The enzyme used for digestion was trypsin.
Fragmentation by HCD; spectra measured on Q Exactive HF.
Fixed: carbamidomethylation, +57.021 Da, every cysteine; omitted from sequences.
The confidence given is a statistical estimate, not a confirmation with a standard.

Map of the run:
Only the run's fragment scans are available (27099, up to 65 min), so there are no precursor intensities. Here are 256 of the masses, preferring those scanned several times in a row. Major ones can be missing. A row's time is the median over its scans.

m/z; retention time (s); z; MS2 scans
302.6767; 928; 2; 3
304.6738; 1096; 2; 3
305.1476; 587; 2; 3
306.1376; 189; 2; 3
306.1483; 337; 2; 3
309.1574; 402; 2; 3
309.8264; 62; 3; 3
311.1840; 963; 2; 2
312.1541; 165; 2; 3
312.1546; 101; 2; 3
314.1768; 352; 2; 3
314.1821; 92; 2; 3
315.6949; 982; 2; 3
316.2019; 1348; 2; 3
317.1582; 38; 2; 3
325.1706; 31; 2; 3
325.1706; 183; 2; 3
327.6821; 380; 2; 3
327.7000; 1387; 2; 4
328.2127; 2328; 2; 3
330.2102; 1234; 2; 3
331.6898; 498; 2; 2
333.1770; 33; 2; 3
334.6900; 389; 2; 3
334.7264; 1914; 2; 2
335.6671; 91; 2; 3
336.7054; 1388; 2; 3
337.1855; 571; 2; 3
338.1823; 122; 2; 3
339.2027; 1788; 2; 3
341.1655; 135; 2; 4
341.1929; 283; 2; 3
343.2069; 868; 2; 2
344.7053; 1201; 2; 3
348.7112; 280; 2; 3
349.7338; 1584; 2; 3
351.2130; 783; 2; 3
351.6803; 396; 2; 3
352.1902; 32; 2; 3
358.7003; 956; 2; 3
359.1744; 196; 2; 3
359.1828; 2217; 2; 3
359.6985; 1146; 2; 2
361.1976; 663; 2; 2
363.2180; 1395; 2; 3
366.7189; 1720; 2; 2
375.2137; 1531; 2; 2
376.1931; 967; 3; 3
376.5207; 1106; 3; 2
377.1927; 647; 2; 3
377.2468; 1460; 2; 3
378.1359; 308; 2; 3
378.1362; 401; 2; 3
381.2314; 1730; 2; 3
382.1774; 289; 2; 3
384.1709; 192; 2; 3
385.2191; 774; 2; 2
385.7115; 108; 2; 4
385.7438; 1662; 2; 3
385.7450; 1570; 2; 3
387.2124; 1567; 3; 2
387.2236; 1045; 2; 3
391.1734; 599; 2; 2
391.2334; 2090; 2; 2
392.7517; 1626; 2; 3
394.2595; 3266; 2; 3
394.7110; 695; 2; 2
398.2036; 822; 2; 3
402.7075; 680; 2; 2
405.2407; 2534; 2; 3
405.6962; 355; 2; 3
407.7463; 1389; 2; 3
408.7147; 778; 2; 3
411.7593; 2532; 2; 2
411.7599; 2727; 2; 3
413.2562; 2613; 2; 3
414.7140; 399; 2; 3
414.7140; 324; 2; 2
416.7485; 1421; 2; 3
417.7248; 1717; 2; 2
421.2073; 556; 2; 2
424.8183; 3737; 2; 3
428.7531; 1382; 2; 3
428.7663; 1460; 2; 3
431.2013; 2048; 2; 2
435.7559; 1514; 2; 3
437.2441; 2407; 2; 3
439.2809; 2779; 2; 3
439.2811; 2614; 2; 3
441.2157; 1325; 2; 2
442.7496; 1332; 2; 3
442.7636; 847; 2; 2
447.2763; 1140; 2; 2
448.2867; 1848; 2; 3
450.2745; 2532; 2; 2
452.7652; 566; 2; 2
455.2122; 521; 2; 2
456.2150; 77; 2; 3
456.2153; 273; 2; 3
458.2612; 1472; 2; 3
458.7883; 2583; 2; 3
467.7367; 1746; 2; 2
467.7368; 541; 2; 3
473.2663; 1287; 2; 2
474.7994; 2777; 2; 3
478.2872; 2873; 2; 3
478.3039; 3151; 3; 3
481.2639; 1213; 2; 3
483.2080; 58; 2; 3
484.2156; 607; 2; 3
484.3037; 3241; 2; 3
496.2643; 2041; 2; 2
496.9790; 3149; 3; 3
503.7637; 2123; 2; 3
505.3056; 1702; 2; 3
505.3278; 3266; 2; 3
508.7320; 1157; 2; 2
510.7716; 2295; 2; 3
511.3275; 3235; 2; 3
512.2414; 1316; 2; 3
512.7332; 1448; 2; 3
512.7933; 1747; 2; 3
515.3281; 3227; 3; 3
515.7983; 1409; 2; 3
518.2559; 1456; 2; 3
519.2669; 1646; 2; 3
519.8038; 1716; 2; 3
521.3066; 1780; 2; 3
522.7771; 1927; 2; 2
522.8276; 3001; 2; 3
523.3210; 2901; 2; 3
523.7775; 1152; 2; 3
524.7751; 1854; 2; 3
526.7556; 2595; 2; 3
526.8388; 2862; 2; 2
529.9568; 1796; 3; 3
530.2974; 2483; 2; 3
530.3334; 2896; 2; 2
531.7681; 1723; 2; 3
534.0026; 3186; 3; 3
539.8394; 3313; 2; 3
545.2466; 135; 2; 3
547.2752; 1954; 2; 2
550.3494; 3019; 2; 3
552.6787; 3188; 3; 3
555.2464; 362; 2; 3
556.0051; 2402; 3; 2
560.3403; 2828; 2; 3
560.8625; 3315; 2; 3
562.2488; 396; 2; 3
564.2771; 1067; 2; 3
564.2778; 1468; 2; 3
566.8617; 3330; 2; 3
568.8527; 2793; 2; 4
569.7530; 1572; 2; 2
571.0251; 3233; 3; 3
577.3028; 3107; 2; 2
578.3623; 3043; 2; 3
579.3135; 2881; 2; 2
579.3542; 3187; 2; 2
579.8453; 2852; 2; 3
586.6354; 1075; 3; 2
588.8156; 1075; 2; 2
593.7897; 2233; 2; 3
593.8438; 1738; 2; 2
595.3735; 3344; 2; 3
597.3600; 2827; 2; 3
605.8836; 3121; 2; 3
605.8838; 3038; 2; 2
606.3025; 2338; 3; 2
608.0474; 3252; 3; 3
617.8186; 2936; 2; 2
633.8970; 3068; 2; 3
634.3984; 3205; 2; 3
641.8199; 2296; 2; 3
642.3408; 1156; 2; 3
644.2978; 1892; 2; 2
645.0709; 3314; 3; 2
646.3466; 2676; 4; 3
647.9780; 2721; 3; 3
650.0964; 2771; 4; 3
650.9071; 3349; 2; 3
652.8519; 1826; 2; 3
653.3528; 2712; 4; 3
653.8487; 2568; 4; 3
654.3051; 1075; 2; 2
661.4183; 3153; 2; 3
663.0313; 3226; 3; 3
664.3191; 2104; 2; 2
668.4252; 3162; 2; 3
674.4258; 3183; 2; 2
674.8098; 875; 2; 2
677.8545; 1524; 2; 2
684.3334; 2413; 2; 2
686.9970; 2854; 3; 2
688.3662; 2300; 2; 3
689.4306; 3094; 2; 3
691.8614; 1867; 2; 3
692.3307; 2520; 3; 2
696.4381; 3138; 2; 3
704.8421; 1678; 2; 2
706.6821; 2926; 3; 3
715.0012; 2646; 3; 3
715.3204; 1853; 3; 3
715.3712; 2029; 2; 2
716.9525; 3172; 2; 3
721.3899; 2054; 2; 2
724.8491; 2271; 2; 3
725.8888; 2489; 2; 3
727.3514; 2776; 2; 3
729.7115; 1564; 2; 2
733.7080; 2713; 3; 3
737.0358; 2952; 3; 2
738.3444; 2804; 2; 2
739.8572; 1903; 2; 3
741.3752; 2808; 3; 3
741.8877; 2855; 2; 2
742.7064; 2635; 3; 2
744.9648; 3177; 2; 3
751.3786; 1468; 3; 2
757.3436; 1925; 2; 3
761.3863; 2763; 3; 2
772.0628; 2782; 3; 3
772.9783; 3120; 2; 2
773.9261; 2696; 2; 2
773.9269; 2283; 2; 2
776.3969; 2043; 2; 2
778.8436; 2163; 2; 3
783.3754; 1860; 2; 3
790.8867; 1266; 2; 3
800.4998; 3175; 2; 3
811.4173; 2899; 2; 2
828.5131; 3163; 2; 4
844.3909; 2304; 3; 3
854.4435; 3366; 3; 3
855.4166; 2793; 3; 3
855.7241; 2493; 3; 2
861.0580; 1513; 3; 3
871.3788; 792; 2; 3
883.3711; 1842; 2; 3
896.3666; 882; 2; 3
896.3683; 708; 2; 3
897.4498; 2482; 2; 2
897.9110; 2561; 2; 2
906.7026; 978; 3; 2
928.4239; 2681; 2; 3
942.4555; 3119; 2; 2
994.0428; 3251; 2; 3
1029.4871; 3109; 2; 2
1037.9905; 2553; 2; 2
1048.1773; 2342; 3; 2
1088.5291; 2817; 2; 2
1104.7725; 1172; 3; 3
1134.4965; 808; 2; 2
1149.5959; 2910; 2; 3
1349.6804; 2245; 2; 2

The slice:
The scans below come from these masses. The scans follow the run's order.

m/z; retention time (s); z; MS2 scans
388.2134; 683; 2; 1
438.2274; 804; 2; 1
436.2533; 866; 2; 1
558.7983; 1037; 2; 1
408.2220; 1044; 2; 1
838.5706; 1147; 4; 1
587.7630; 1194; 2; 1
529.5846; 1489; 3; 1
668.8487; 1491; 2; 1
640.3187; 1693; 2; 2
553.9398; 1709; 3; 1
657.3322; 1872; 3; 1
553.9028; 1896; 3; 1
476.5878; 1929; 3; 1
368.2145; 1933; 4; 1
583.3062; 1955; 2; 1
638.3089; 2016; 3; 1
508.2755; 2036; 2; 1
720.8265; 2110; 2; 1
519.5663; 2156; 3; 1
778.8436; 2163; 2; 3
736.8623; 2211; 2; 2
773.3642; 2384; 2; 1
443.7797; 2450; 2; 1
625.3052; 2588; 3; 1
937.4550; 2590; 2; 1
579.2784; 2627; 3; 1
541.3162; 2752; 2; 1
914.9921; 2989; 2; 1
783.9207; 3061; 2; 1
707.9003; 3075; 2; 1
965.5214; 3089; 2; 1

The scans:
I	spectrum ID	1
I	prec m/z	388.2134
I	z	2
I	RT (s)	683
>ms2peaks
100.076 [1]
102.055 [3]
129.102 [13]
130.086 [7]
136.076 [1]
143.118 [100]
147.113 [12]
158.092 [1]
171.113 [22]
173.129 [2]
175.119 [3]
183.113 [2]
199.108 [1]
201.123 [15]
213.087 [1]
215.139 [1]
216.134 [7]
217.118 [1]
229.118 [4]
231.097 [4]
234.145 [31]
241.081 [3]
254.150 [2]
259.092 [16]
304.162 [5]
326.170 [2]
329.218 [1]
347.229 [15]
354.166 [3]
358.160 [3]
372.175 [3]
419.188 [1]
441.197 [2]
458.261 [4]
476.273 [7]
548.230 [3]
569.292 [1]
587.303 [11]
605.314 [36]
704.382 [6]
Fragment matches: a2 143.118 | y5 605.314 | y2 234.145 | b2 171.113 | int. EE 259.092 | int. LS 201.123 | y3 347.229 | y1-H2O 129.102 | y1 147.113 | y5-H2O 587.303 | y4 476.273 | y2-H2O 216.134 | y1-NH3 130.086 | y6 704.382 | int. EE-CO 231.097 | int. VE 229.118 | y4-H2O 458.261 | int. EE-H2O 241.081 | imm. E 102.055 | int. VEE 358.160 | int. EEL 372.175 | int. EEL-H2O 354.166 | int. LS-H2O 183.113 | int. LS-CO 173.129 | y3-H2O 329.218 | y2-NH3 217.118
Peptide: AVEELSK [0.99]

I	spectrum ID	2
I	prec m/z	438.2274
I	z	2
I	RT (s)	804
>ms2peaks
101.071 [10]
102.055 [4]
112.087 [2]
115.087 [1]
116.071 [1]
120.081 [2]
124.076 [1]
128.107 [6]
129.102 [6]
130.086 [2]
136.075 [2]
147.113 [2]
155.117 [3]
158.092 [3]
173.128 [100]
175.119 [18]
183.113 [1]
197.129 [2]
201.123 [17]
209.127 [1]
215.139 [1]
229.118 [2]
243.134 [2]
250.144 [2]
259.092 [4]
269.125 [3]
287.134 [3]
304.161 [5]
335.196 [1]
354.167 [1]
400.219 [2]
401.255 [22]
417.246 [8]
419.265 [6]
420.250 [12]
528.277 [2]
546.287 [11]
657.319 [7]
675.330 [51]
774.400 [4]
Fragment matches: a2 173.128 | y5 675.330 | y1 175.119 | b2 201.123 | y4 546.287 | y3 417.246 | y5-H2O 657.319 | y2 304.161 | int. EE 259.092 | y6 774.400 | imm. E 102.055 | y2-NH3 287.134 | y1-NH3 158.092 | int. EI 243.134 | int. VE 229.118 | y4-H2O 528.277 | imm. R-NH3 112.087 | y3-NH3 400.219 | int. EI-CO 215.139 | b2-H2O 183.113
Peptide: TVEEIER [0.60]; TVEELER [0.40]
Mass alone cannot separate the I and L versions.

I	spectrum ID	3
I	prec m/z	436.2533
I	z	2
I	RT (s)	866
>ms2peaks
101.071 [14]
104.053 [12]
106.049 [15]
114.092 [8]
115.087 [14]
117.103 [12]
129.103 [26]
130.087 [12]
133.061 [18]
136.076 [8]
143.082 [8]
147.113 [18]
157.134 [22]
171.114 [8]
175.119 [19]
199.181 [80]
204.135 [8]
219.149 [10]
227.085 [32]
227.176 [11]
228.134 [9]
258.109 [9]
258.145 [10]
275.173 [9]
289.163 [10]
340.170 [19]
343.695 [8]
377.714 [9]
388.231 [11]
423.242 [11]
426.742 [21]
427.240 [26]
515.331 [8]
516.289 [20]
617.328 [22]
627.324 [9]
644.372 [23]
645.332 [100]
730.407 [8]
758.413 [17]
Fragment matches: y5 645.332 | a2 199.181 | y4 516.289 | y1 175.119 | y6 758.413 | imm. Q 101.071 | y3 388.231 | b2 227.176 | y2 289.163 | y5-H2O 627.324 | int. EQ 258.109 | int. QV 228.134
Peptide: LIEQVNR [0.98]

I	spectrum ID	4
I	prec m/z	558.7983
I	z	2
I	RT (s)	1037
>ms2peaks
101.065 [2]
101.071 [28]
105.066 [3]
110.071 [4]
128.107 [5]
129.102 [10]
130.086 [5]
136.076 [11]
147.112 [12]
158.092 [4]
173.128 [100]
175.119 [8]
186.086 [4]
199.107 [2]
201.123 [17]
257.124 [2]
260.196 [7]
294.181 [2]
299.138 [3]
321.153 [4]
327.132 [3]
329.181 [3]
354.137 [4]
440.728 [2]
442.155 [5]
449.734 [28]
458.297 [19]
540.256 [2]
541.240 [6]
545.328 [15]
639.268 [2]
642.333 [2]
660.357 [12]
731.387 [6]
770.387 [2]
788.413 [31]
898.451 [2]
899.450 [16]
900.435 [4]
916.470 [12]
Fragment matches: a2 173.128 | y8 788.413 | imm. Q 101.071 | y9-H2O++ 449.734 | y4 458.297 | b2 201.123 | y9-NH3 899.450 | y5 545.328 | y6 660.357 | y9 916.470 | y1 147.112 | y1-H2O 129.102 | y2 260.196 | y7 731.387 | y1-NH3 130.086 | int. QG-CO 158.092 | int. QG 186.086 | b3 329.181 | int. QGA 257.124 | int. PT 199.107
Peptide: SIQGADSPTLK [0.99]

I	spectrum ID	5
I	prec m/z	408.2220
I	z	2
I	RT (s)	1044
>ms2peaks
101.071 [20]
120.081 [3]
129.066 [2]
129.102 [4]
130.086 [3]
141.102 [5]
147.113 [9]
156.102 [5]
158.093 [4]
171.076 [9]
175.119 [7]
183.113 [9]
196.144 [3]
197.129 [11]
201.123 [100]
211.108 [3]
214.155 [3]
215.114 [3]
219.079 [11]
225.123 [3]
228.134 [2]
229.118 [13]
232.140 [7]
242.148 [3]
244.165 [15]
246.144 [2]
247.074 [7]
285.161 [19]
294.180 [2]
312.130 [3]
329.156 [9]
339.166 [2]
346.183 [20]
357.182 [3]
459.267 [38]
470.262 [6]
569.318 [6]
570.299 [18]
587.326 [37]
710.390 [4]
Fragment matches: a2 201.123 | y4 459.267 | y5 587.326 | imm. Q 101.071 | y3 346.183 | y5-NH3 570.299 | b2 229.118 | y3-NH3 329.156 | y1 175.119 | y2 232.140 | b4 470.262 | y1-NH3 158.093 | int. LQ-CO 214.155 | int. LQ 242.148 | b2-H2O 211.108 | y2-NH3 215.114 | b3-H2O 339.166 | int. IN 228.134
Peptide: DLQINGR [0.99]

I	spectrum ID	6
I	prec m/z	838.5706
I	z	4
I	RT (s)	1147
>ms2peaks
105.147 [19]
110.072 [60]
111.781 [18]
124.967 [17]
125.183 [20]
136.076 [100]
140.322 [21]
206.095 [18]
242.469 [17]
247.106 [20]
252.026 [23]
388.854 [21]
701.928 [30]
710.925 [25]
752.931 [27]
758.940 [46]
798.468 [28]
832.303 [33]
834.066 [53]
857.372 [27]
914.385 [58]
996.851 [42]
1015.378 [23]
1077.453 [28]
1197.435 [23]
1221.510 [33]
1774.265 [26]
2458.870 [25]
Fragment matches: none made
Peptide: unidentified

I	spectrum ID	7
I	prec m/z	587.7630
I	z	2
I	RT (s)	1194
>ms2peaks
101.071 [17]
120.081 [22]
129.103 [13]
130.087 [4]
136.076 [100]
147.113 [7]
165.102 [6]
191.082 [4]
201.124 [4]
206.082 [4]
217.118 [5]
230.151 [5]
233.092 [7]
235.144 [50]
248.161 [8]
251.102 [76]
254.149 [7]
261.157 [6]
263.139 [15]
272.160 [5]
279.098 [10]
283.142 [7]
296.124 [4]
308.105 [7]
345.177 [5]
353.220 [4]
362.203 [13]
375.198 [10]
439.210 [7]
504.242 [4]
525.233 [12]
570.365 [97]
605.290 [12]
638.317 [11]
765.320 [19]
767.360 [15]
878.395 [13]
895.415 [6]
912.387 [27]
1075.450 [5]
Fragment matches: imm. Y 136.076 | a2 235.144 | y7 912.387 | imm. F 120.081 | y6 765.320 | b2 263.139 | y1-H2O 129.103 | y5 605.290 | y3 375.198 | y1 147.113 | int. FC 308.105 | y2 261.157 | y8 1075.450 | y4 504.242 | y1-NH3 130.087
Peptide: VYFCTENNK [0.99]

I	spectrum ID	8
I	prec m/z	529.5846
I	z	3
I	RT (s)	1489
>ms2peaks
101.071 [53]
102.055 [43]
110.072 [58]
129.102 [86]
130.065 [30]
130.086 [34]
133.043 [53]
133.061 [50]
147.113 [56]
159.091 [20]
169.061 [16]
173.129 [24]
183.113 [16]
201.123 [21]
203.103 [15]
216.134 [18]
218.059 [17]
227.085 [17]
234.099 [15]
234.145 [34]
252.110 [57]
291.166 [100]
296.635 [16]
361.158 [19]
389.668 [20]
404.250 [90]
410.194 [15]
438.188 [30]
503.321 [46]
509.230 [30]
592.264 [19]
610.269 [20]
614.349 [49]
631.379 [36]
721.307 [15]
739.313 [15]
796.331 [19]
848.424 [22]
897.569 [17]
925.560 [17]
Fragment matches: y3 291.166 | y4 404.250 | y1-H2O 129.102 | imm. H 110.072 | b3 252.110 | y1 147.113 | imm. Q 101.071 | imm. C(cam) 133.043 | y6-NH3 614.349 | y5 503.321 | imm. E 102.055 | y6 631.379 | y2 234.145 | y1-NH3 130.086 | b4 438.188 | b5 509.230 | y8 848.424 | b6 610.269 | b8-H2O++ 389.668 | imm. W 159.091 | b8 796.331 | b7-H2O++ 361.158 | b6-H2O 592.264 | y2-H2O 216.134 | int. GC 218.059 | b6-H2O++ 296.635 | a4 410.194 | b3-H2O 234.099 | b7 739.313 | b7-H2O 721.307
Peptide: GGHWATEGCQVLGSK [0.99]

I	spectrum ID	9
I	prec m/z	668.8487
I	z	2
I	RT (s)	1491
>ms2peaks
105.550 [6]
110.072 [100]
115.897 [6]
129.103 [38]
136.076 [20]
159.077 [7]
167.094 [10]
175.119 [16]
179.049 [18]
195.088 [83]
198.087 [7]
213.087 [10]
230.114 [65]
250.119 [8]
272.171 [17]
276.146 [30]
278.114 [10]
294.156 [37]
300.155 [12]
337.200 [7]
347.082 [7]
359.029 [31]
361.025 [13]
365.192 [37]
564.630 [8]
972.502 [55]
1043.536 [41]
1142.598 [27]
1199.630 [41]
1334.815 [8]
Fragment matches: imm. H 110.072 | b2 195.088 | y8 972.502 | y11 1199.630 | y9 1043.536 | b4 365.192 | b3 294.156 | b3-H2O 276.146 | y10 1142.598 | y1 175.119 | a2 167.094 | a4 337.200
Peptide: HGVAPTVEELER [0.85]

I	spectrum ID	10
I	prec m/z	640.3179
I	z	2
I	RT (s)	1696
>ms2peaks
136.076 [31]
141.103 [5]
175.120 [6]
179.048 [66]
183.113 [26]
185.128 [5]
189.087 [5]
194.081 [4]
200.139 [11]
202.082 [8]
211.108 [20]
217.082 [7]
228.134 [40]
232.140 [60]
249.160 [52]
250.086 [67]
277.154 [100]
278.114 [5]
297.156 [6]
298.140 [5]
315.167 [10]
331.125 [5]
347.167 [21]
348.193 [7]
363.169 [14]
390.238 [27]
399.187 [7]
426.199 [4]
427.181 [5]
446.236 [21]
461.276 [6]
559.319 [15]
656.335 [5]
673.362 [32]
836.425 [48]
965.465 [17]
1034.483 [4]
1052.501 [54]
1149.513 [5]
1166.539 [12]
Fragment matches: y2 232.140 | y9 1052.501 | y7 836.425 | b2 228.134 | y6 673.362 | imm. Y 136.076 | y3 347.167 | y4 446.236 | b2-NH3 211.108 | y8 965.465 | y5 559.319 | y10 1166.539 | a2 200.139 | b3 315.167 | int. NS 202.082 | int. SE 217.082 | b3-H2O 297.156 | y1 175.120 | int. SE-CO 189.087 | int. NSE 331.125 | y10-NH3 1149.513 | y6-NH3 656.335 | b4-NH3 427.181 | b3-NH3 298.140 | int. YN 278.114 | y9-H2O 1034.483 | b4-H2O 426.199
Peptide: LNSEYNLVDGR [0.99]

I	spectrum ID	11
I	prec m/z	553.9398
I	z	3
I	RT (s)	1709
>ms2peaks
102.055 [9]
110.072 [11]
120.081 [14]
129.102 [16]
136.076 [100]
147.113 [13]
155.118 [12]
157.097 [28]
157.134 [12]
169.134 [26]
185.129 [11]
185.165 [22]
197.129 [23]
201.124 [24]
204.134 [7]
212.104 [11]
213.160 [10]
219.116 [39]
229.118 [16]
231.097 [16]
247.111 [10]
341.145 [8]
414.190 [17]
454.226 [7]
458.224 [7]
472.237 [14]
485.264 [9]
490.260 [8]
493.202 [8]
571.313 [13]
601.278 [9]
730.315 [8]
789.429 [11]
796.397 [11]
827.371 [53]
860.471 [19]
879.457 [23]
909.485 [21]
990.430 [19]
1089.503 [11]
Fragment matches: imm. Y 136.076 | y7 827.371 | b2 157.097 | int. IV-CO 185.165 | y8 990.430 | y7++ 414.190 | int. TE 231.097 | a2 129.102 | y4 472.237 | y1 147.113 | b6 571.313 | y9 1089.503 | imm. H 110.072 | int. IV 213.160 | y5 601.278 | imm. E 102.055 | y6 730.315 | int. PEEH 493.202 | y4-H2O 454.226 | y2 204.134 | b5 458.224
Peptide: VGATEIVYPEEHMGK [0.99]

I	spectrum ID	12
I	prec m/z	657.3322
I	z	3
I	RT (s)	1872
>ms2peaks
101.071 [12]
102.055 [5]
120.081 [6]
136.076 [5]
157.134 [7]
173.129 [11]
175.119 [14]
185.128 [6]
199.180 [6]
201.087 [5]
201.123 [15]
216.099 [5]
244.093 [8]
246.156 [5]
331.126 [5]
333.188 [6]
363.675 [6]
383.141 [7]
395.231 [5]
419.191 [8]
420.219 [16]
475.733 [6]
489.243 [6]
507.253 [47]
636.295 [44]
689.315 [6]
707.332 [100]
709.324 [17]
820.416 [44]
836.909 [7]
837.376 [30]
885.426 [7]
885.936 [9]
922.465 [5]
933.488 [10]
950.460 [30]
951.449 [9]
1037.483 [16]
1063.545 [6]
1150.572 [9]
Fragment matches: y7 707.332 | y5 507.253 | y6 636.295 | y8 820.416 | y4 420.219 | b10 1037.483 | b2 201.123 | y1 175.119 | imm. Q 101.071 | a2 173.129 | b11 1150.572 | int. DQ 244.093 | y16++ 836.909 | int. LA-CO 157.134 | int. LA 185.128 | y7-H2O 689.315 | y3 333.188 | y5-H2O 489.243 | int. QSD 331.126 | int. AE 201.087 | imm. E 102.055 | int. SQ 216.099 | b4 395.231 | y2 246.156
Peptide: LSPPPSQSDQLLAESSSAR [0.99]

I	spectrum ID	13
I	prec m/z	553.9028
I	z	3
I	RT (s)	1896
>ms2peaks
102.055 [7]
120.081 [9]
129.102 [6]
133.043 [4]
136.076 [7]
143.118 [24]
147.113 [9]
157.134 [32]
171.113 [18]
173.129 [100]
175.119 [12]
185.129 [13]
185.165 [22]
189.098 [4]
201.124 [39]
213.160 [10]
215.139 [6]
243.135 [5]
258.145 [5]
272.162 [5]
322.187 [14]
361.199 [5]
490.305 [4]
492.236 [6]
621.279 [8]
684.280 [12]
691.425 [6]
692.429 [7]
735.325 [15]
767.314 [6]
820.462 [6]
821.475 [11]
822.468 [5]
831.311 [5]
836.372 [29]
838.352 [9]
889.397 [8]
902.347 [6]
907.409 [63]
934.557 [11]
Fragment matches: a2 157.134 | y2 322.187 | b2 185.129 | y5 684.280 | y1 175.119 | y7-CH4SO 838.352 | imm. F 120.081 | imm. E 102.055 | y6-CH4SO 767.314 | y7 902.347 | y6 831.311 | imm. C(cam) 133.043
Peptide: ALGGGCELAM[+15.9949]SCDFR [0.90]

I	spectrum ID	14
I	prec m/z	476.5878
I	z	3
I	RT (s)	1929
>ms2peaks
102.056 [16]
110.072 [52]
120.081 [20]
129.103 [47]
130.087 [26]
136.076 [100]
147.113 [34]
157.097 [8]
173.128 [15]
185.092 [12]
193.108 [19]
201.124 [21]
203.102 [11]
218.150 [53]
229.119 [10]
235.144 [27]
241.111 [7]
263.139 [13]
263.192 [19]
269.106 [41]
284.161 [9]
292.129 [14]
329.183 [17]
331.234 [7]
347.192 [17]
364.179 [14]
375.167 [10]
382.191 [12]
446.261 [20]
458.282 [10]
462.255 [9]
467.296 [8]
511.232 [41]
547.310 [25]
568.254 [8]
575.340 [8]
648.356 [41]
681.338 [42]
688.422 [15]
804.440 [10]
Fragment matches: y2 218.150 | imm. H 110.072 | y1-H2O 129.103 | b6 681.338 | y6 648.356 | b4 511.232 | b2 269.106 | y1 147.113 | y1-NH3 130.087 | y5 547.310 | y2-NH3 201.124 | y4 446.261 | y3-H2O 329.183 | y3 347.192 | imm. E 102.056 | b3-H2O 364.179 | b3 382.191 | int. TT-H2O 185.092 | int. TT 203.102 | y8 804.440 | int. VE 229.119 | int. GV 157.097 | a2 241.111
Peptide: HMLELGVTTVEAK [0.90]

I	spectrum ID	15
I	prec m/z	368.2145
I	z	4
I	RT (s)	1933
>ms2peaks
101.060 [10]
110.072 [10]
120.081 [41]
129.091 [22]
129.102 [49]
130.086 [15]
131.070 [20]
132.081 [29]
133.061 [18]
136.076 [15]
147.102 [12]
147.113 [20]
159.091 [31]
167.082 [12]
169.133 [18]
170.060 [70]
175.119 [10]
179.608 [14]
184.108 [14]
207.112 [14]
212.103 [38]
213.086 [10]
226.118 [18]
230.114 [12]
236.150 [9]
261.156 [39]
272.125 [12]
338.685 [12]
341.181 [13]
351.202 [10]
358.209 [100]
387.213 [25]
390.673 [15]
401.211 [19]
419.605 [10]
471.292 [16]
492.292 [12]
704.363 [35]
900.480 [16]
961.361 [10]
Fragment matches: y3 358.209 | y1-H2O 129.102 | imm. F 120.081 | y2 261.156 | b6 704.363 | y1 147.113 | b7++ 401.211 | b8 900.480 | y4 471.292 | y1-NH3 130.086 | y3++ 179.608 | y3-NH3 341.181 | y4++ 236.150
Peptide: FKDEIAPVVIPNK [0.99]

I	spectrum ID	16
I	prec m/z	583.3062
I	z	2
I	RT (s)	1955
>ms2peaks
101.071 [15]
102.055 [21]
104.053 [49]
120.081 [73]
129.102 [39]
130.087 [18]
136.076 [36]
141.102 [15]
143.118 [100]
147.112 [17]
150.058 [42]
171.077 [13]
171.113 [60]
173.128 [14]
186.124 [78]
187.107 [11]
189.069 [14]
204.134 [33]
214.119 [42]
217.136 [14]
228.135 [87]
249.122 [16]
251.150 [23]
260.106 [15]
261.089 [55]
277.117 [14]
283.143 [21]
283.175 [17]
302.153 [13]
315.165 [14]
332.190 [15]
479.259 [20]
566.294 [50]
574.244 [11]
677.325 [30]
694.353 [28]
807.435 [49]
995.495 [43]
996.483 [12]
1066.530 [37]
Fragment matches: a2 143.118 | b3 228.135 | y2-H2O 186.124 | imm. F 120.081 | b2 171.113 | y5 566.294 | imm. M 104.053 | y7 807.435 | y9 995.495 | y1-H2O 129.102 | y10 1066.530 | y2 204.134 | y6-NH3 677.325 | y6 694.353 | y4 479.259 | y1-NH3 130.087 | y1 147.112 | imm. Q 101.071 | y3 332.190 | int. AGM 260.106 | int. GM 189.069 | y3-NH3 315.165 | int. GML 302.153 | y2-NH3 187.107
Peptide: VAGMLQSFQGK [0.99]

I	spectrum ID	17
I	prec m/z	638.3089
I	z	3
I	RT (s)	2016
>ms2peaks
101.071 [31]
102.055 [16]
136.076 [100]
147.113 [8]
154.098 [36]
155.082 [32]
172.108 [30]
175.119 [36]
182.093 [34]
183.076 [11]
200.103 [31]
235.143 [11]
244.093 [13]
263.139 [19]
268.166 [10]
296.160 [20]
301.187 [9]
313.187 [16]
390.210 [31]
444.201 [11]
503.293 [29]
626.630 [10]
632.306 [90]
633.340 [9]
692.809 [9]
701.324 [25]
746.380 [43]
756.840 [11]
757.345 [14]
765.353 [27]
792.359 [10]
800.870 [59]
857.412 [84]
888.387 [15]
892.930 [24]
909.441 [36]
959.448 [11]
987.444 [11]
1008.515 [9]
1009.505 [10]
Fragment matches: imm. Y 136.076 | precursor-H2O+++ 632.306 | y14++ 857.412 | y13++ 800.870 | y6 746.380 | y1 175.119 | y7 909.441 | b2-H2O 182.093 | b2 200.103 | a1 101.071 | y3 390.210 | a2 172.108 | y4 503.293 | y12++ 765.353 | y11++ 701.324 | y15++ 892.930 | b3-NH3 296.160 | int. VY 263.139 | b3 313.187 | imm. E 102.055 | b8-NH3 888.387 | y12-NH3++ 13C 757.345 | int. NE 244.093 | b2-NH3 183.076 | b9-NH3 987.444 | y12-NH3++ 756.840 | int. VY-CO 235.143 | y13-NH3++ 792.359 | y8 1008.515 | y11-NH3++ 692.809
Peptide: QALAQNEQVYNELSQR + a sodium ion in place of a proton (+21.982 Da) (site open) [0.90]

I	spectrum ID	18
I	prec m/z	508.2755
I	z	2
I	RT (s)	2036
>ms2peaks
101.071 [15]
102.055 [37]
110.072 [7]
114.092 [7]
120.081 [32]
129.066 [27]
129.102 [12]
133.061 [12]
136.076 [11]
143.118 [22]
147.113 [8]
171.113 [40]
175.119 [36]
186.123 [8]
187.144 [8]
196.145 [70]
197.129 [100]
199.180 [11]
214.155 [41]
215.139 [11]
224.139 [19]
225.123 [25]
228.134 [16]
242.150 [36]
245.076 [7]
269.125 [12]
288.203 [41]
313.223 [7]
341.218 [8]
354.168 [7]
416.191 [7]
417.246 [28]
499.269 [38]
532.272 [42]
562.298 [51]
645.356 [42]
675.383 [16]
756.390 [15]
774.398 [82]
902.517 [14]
Fragment matches: y6 774.398 | y5 645.356 | y4 532.272 | a2 214.155 | y2 288.203 | precursor-H2O++ 499.269 | imm. E 102.055 | b2 242.150 | y1 175.119 | y3 417.246 | b2-NH3 225.123 | b2-H2O 224.139 | y6-H2O 756.390 | a1 101.071 | int. DE 245.076 | b3-NH3 354.168
Peptide: QIELDELR [0.99]

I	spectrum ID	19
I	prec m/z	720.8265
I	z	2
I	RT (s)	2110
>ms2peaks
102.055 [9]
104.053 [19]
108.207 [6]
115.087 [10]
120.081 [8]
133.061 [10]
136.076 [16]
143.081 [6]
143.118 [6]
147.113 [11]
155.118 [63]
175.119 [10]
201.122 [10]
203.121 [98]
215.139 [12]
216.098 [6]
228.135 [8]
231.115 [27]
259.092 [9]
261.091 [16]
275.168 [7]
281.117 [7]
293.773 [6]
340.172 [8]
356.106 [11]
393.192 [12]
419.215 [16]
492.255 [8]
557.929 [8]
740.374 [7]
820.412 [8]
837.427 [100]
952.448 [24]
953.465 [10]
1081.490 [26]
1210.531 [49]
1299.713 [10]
Fragment matches: y7 837.427 | a2 203.121 | y10 1210.531 | b2 231.115 | y9 1081.490 | y8 952.448 | imm. M 104.053 | y7++ 419.215 | int. ME 261.091 | y3 393.192 | y1 175.119 | int. EE 259.092 | imm. E 102.055 | y4 492.255 | imm. F 120.081 | y7-NH3 820.412 | y6 740.374
Peptide: VMEEDPTFVMSR [0.99]

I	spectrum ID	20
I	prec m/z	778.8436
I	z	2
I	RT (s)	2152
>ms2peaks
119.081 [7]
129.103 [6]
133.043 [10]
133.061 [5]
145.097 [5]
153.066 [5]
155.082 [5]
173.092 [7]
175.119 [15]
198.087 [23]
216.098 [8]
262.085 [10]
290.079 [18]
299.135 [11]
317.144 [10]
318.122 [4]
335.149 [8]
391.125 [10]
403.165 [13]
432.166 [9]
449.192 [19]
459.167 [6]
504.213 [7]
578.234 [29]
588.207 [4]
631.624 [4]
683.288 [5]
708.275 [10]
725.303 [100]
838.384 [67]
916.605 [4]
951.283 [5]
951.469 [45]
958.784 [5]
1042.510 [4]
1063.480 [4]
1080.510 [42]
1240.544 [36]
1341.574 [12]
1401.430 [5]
Fragment matches: y5 725.303 | y6 838.384 | y7 951.469 | y8 1080.510 | y9 1240.544 | y4 578.234 | b3-H2O 198.087 | y3 449.192 | int. CE 290.079 | y1 175.119 | int. CEL 403.165 | b4-H2O 299.135 | b4 317.144 | int. TCE 391.125 | int. TC 262.085 | imm. C(cam) 133.043 | y5-NH3 708.275 | y3-NH3 432.166 | b3 216.098 | y2 335.149 | int. AT 173.092 | int. TCEL 504.213 | b5-H2O 459.167 | int. AT-CO 145.097 | int. AT-H2O 155.082 | y2-NH3 318.122 | y8-NH3 1063.480 | b6-H2O 588.207
Peptide: GSATCELIFENCR [0.99]

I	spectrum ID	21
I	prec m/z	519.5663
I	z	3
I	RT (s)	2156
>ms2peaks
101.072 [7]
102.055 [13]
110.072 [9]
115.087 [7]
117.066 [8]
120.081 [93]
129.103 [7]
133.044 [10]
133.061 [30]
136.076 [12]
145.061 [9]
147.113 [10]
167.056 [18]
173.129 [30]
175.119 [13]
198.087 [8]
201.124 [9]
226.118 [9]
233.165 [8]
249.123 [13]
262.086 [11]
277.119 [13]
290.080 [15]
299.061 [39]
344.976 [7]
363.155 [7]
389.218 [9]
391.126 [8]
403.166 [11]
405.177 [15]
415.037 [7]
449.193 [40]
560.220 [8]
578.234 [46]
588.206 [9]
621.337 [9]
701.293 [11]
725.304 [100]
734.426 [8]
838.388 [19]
Same neutral mass as scan 20, at another charge and at about the same time. Shared peaks include that scan's y1, y3, y4, y5 and y6.
Fragment matches: y5 725.304 | imm. F 120.081 | y4 578.234 | y3 449.193 | y6 838.388 | int. CE 290.080 | int. FE-CO 249.123 | y1 175.119 | imm. E 102.055 | int. FE 277.119 | int. CEL 403.166 | b7-H2O 701.293 | int. TC 262.086 | imm. C(cam) 133.044 | b6-H2O 588.206 | b2 145.061 | y4-H2O 560.220 | int. TCE 391.126 | b3-H2O 198.087 | a2 117.066 | y5++ 363.155
Peptide: GSATCELIFENCR [0.99]

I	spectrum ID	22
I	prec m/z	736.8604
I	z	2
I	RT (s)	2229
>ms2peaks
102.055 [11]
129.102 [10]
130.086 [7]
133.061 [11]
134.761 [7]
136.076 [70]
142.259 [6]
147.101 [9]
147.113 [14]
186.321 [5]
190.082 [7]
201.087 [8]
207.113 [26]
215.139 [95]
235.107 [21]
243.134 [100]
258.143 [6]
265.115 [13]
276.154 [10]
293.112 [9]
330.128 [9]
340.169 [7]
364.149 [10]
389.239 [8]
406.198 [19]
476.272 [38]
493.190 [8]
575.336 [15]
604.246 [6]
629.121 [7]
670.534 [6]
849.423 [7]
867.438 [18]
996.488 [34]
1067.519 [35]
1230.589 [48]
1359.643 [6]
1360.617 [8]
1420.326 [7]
Fragment matches: b2 243.134 | a2 215.139 | imm. Y 136.076 | y10 1230.589 | y4 476.272 | y9 1067.519 | y8 996.488 | int. YA-CO 207.113 | int. YA 235.107 | b3 406.198 | y7 867.438 | y5 575.336 | y1 147.113 | imm. E 102.055 | y1-H2O 129.102 | y2 276.154 | int. EYA 364.149 | int. AEE 330.128 | int. EY 293.112 | int. AE 201.087 | y3 389.239 | int. EYAE 493.190 | y1-NH3 130.086 | y7-H2O 849.423 | y11 1359.643 | y2-H2O 258.143
Peptide: IEYAEEYVSLEK [0.99]

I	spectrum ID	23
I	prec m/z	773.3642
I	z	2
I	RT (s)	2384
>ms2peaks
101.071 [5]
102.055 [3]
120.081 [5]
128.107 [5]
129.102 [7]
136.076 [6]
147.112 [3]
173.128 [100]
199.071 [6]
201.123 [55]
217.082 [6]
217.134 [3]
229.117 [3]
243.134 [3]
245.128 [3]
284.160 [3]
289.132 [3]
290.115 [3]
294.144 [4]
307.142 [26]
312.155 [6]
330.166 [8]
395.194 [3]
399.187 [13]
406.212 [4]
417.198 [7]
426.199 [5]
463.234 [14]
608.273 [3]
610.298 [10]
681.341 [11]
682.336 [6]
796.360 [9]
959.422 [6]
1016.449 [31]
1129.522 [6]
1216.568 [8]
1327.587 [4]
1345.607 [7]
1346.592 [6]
Fragment matches: a2 173.128 | b2 201.123 | y9 1016.449 | y2 307.142 | y4 463.234 | b4-H2O 399.187 | y6 681.341 | y5 610.298 | y7 796.360 | b3 330.166 | y11 1216.568 | y12 1345.607 | b4 417.198 | y1-H2O 129.102 | b3-H2O 312.155 | imm. Y 136.076 | int. ES 217.082 | y10 1129.522 | int. ES-H2O 199.071 | y8 959.422 | imm. F 120.081 | y3 406.212 | y12-H2O 1327.587 | imm. E 102.055 | y1 147.112 | y2-NH3 290.115 | int. VE 229.117 | y2-H2O 289.132
Peptide: TVESIGYDAFGVCK [0.99]

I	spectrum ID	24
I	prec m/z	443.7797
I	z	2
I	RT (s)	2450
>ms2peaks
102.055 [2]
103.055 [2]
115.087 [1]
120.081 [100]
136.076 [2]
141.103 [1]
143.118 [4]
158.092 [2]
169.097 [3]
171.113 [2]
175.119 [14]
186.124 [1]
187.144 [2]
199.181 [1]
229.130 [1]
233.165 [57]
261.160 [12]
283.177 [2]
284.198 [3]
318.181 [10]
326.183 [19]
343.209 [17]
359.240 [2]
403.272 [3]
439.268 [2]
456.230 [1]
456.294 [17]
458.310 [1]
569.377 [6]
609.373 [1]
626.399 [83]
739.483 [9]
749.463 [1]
Fragment matches: imm. F 120.081 | y6 626.399 | a2 233.165 | y3-NH3 326.183 | y4 456.294 | y3 343.209 | y1 175.119 | b2 261.160 | b3 318.181 | y7 739.483 | y5 569.377 | int. LG-CO 143.118 | int. LGI 284.198 | int. PA 169.097 | int. LG 171.113 | y1-NH3 158.092 | y4-NH3 439.268 | y2-NH3 229.130 | int. PA-CO 141.103 | y6-NH3 609.373
Peptide: FLGIIPAR [0.99]

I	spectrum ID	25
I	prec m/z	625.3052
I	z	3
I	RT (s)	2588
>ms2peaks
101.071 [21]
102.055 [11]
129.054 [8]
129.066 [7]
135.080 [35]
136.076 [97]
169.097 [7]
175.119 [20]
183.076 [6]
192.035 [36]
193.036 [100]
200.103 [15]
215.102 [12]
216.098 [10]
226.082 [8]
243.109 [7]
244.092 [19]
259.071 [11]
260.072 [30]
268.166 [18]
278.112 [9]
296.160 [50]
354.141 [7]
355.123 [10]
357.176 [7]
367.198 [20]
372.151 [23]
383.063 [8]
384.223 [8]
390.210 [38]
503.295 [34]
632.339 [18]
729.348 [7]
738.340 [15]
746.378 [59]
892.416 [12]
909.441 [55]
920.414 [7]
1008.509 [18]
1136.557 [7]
Against scan 17, the neutral mass is about 39.01 Da lighter. Recurring here: that scan's y1, y3, y4, y6, y7 and y8.
Fragment matches: imm. Y 136.076 | y6 746.378 | y7 909.441 | b3 296.160 | y3 390.210 | y4 503.295 | int. QNE 372.151 | imm. Q 101.071 | b4 367.198 | y1 175.119 | int. NE 244.092 | y8 1008.509 | y5 632.339 | a3 268.166 | b7 738.340 | int. AQ 200.103 | y7-NH3 892.416 | imm. E 102.055 | int. SQ 216.098 | int. YN 278.112 | int. NE-H2O 226.082 | int. ALAQ 384.223 | int. QNE-H2O 354.141 | int. QN 243.109 | y6-NH3 729.348 | int. EQV 357.176 | b2 183.076
Peptide: [-17.0265]-QALAQNEQVYNELSQR [0.99]

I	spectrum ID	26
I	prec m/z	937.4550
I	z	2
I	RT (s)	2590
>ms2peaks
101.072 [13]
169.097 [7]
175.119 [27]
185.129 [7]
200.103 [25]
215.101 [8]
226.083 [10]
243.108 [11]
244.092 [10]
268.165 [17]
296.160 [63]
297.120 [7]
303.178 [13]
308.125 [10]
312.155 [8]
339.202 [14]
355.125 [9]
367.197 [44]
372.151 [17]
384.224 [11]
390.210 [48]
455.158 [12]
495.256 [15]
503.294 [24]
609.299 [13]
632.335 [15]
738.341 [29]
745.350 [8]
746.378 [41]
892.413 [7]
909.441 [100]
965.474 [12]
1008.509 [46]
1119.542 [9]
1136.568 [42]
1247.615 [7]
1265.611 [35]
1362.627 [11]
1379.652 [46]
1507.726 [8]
The same neutral mass as scan 25, in a different charge state and at about the same time. The peaks in common include that scan's b7, y1, y3, y4, y5, y6, y7 and y8.
Fragment matches: y7 909.441 | b3 296.160 | y3 390.210 | y11 1379.652 | y8 1008.509 | b4 367.197 | y9 1136.568 | y6 746.378 | y10 1265.611 | b7 738.341 | y1 175.119 | int. AQ 200.103 | y4 503.294 | a3 268.165 | int. QNE 372.151 | b5 495.256 | y5 632.335 | a4 339.202 | y2 303.178 | imm. Q 101.072 | b6 609.299 | b9 965.474 | int. QN 243.108 | y11-NH3 1362.627 | int. ALAQ 384.224 | int. NE 244.092 | int. NE-H2O 226.083 | y9-NH3 1119.542 | y12-H2O++ 745.350 | y12 1507.726 | y7-NH3 892.413 | int. AL 185.129
Peptide: [-17.0265]-QALAQNEQVYNELSQR [0.99]

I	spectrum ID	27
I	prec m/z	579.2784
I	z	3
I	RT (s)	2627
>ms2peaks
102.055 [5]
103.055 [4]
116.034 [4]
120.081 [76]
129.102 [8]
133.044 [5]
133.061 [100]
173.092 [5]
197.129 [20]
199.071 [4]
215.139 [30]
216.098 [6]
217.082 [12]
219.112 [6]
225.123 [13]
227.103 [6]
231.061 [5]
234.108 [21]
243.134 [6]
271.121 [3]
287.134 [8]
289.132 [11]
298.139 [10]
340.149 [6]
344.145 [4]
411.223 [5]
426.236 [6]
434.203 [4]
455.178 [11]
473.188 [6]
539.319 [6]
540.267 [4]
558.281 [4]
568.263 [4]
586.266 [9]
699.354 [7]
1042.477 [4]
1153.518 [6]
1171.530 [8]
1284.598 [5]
Fragment matches: y1 133.061 | imm. F 120.081 | a2 215.139 | y2 234.108 | b2-H2O 225.123 | y2-NH3 217.082 | b4-H2O 455.178 | int. CK 289.132 | int. PEA 298.139 | b5 586.266 | y3-H2O 287.134 | b10 1171.530 | y2-H2O 216.098 | b2 243.134 | int. FA 219.112 | b3-H2O 340.149 | b10-H2O 1153.518 | int. PE 227.103 | int. KPEA 426.236 | b4 473.188 | int. PEAI 411.223 | int. DD 231.061 | int. AT 173.092 | a1 102.055 | imm. C(cam) 133.044 | y1-NH3 116.034 | b5-H2O 568.263 | int. LDD 344.145 | a5 558.281 | y4-H2O 434.203
Peptide: ELDDICKPEAIFATN [0.99]

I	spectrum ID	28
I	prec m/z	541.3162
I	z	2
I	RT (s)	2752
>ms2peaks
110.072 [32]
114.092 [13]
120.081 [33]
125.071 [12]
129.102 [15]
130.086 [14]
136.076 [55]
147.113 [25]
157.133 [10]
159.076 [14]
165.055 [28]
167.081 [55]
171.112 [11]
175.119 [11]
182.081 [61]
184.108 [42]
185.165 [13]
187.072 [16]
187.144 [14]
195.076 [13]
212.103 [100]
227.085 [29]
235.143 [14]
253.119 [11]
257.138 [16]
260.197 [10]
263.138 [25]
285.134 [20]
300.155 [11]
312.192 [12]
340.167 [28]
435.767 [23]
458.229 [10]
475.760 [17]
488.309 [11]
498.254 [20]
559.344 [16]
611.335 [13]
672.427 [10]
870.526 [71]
Fragment matches: b2 212.103 | y8 870.526 | a2 184.108 | y1 147.113 | y8++ 435.767 | int. PTLAD 498.254 | y5 559.344 | y1-H2O 129.102 | y1-NH3 130.086 | b2-NH3 195.076 | int. PTL 312.192 | y4 488.309 | int. LAD 300.155 | y2 260.197 | y6 672.427
Peptide: PNPTLADLLK [0.99]

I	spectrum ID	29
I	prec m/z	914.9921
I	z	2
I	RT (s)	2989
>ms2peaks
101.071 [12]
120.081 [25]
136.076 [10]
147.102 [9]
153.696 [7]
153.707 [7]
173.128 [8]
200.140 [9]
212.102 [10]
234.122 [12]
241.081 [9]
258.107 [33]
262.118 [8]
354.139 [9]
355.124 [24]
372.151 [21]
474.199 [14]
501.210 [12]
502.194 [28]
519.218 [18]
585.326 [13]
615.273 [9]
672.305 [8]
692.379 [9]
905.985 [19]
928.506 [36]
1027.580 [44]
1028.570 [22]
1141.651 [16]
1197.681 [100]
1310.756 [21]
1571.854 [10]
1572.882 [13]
Fragment matches: y11 1197.681 | y9 1027.580 | y8 928.506 | b2 258.107 | b4-NH3 502.194 | imm. F 120.081 | b3-NH3 355.124 | y12 1310.756 | b3 372.151 | precursor-H2O++ 905.985 | b4 519.218 | y5 585.326 | a1 101.071 | b4-H2O 501.210 | int. NF-CO 234.122 | y14 1571.854 | b3-H2O 354.139 | b5-NH3 615.273 | b12-NH3++ 692.379 | b2-NH3 241.081 | b6-NH3 672.305 | int. NF 262.118
Peptide: QENFIGIVTIERPEAL [0.90]

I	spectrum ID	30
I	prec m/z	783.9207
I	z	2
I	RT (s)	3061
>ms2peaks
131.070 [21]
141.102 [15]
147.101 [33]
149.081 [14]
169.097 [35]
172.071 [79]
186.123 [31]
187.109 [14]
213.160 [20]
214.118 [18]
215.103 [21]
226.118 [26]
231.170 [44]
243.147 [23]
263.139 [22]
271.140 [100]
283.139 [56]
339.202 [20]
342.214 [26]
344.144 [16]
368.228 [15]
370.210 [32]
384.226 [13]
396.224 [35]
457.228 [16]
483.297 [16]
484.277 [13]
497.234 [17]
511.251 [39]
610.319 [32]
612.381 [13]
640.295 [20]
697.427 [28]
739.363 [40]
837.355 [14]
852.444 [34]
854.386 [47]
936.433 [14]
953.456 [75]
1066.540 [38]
Fragment matches: int. VGN 271.140 | b9 953.456 | int. PAN 283.139 | b8 854.386 | y2 231.170 | int. PANID 511.251 | b10 1066.540 | int. PANI 396.224 | b6 610.319 | int. VGNV 370.210 | b2 215.103 | y2-H2O 213.160 | int. PANIDE 640.295 | b5 497.234 | int. DEV 344.144 | int. IDEV 457.228 | b8-NH3 837.355 | b9-NH3 936.433 | a2 187.109 | y5-NH3 484.277 | y4-H2O 384.226
Peptide: VDPANIDEVIVGNVL [0.99]

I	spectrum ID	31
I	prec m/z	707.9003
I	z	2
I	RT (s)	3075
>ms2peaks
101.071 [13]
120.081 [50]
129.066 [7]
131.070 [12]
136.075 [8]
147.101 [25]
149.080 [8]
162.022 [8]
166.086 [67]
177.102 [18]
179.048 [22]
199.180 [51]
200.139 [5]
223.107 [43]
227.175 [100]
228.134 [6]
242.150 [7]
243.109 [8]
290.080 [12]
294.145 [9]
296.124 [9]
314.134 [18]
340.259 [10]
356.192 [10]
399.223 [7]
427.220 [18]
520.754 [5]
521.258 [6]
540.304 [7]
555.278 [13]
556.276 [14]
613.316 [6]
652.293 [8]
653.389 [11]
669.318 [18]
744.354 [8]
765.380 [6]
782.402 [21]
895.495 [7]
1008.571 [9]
Fragment matches: b2 227.175 | y1 166.086 | a2 199.180 | imm. F 120.081 | y2 223.107 | int. PSEIQN 669.318 | int. PSE 314.134 | int. IPSE 427.220 | imm. Q 101.071 | int. PSEIQ 555.278 | b6 653.389 | b3 340.259 | int. IQN 356.192 | int. PSE-H2O 296.124 | b9 1008.571 | y3 294.145 | int. QN 243.109 | int. AG 129.066 | int. IQ 242.150 | int. NL 228.134 | int. NL-CO 200.139
Peptide: ILIPSEIQNLAGF [0.99]

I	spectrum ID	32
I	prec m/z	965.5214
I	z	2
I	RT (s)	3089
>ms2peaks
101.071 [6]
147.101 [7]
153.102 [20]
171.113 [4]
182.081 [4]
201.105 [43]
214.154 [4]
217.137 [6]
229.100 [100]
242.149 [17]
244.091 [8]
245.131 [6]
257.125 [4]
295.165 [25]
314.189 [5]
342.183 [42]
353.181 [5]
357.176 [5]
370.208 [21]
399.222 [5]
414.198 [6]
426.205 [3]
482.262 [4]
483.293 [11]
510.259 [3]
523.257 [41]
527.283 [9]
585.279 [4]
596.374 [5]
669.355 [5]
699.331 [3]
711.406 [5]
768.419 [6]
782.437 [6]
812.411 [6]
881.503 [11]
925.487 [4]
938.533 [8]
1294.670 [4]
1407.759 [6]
Fragment matches: int. IPM 342.183 | y4 523.257 | y2 295.165 | b3 370.208 | b2 242.149 | b8 881.503 | b4 483.293 | b9 938.533 | b13 1407.759 | b7 782.437 | imm. Q 101.071 | int. GIEN 414.198 | b5 596.374 | int. IEN 357.176 | int. IDAV 399.222 | b6 711.406 | b3-NH3 353.181 | a2 214.154 | y1 182.081 | y3 426.205
Peptide: LQQLIDAVGIENIPMIY [0.99]

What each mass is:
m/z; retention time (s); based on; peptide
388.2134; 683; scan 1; AVEELSK
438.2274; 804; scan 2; TVEEIER (I or L uncertain)
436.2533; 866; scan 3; LIEQVNR
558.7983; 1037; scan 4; SIQGADSPTLK
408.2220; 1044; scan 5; DLQINGR
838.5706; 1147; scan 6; unknown
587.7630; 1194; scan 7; VYFCTENNK
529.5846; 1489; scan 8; GGHWATEGCQVLGSK
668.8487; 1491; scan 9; HGVAPTVEELER
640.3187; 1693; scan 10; LNSEYNLVDGR
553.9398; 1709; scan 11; VGATEIVYPEEHMGK
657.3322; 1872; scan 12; LSPPPSQSDQLLAESSSAR
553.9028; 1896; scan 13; ALGGGCELAM[+15.9949]SCDFR
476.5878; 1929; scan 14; HMLELGVTTVEAK
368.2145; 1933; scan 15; FKDEIAPVVIPNK
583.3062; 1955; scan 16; VAGMLQSFQGK
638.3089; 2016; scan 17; QALAQNEQVYNELSQR plus a sodium ion in place of a proton (+21.982 Da), site not determined
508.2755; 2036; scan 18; QIELDELR
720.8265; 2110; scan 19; VMEEDPTFVMSR
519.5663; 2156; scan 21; GSATCELIFENCR
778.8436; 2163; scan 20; GSATCELIFENCR
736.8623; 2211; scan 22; IEYAEEYVSLEK
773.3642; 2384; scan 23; TVESIGYDAFGVCK
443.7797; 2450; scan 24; FLGIIPAR
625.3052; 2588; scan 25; [-17.0265]-QALAQNEQVYNELSQR
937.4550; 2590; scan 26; [-17.0265]-QALAQNEQVYNELSQR
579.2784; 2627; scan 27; ELDDICKPEAIFATN
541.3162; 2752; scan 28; PNPTLADLLK
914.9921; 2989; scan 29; QENFIGIVTIERPEAL
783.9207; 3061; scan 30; VDPANIDEVIVGNVL
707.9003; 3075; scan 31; ILIPSEIQNLAGF
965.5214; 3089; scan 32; LQQLIDAVGIENIPMIY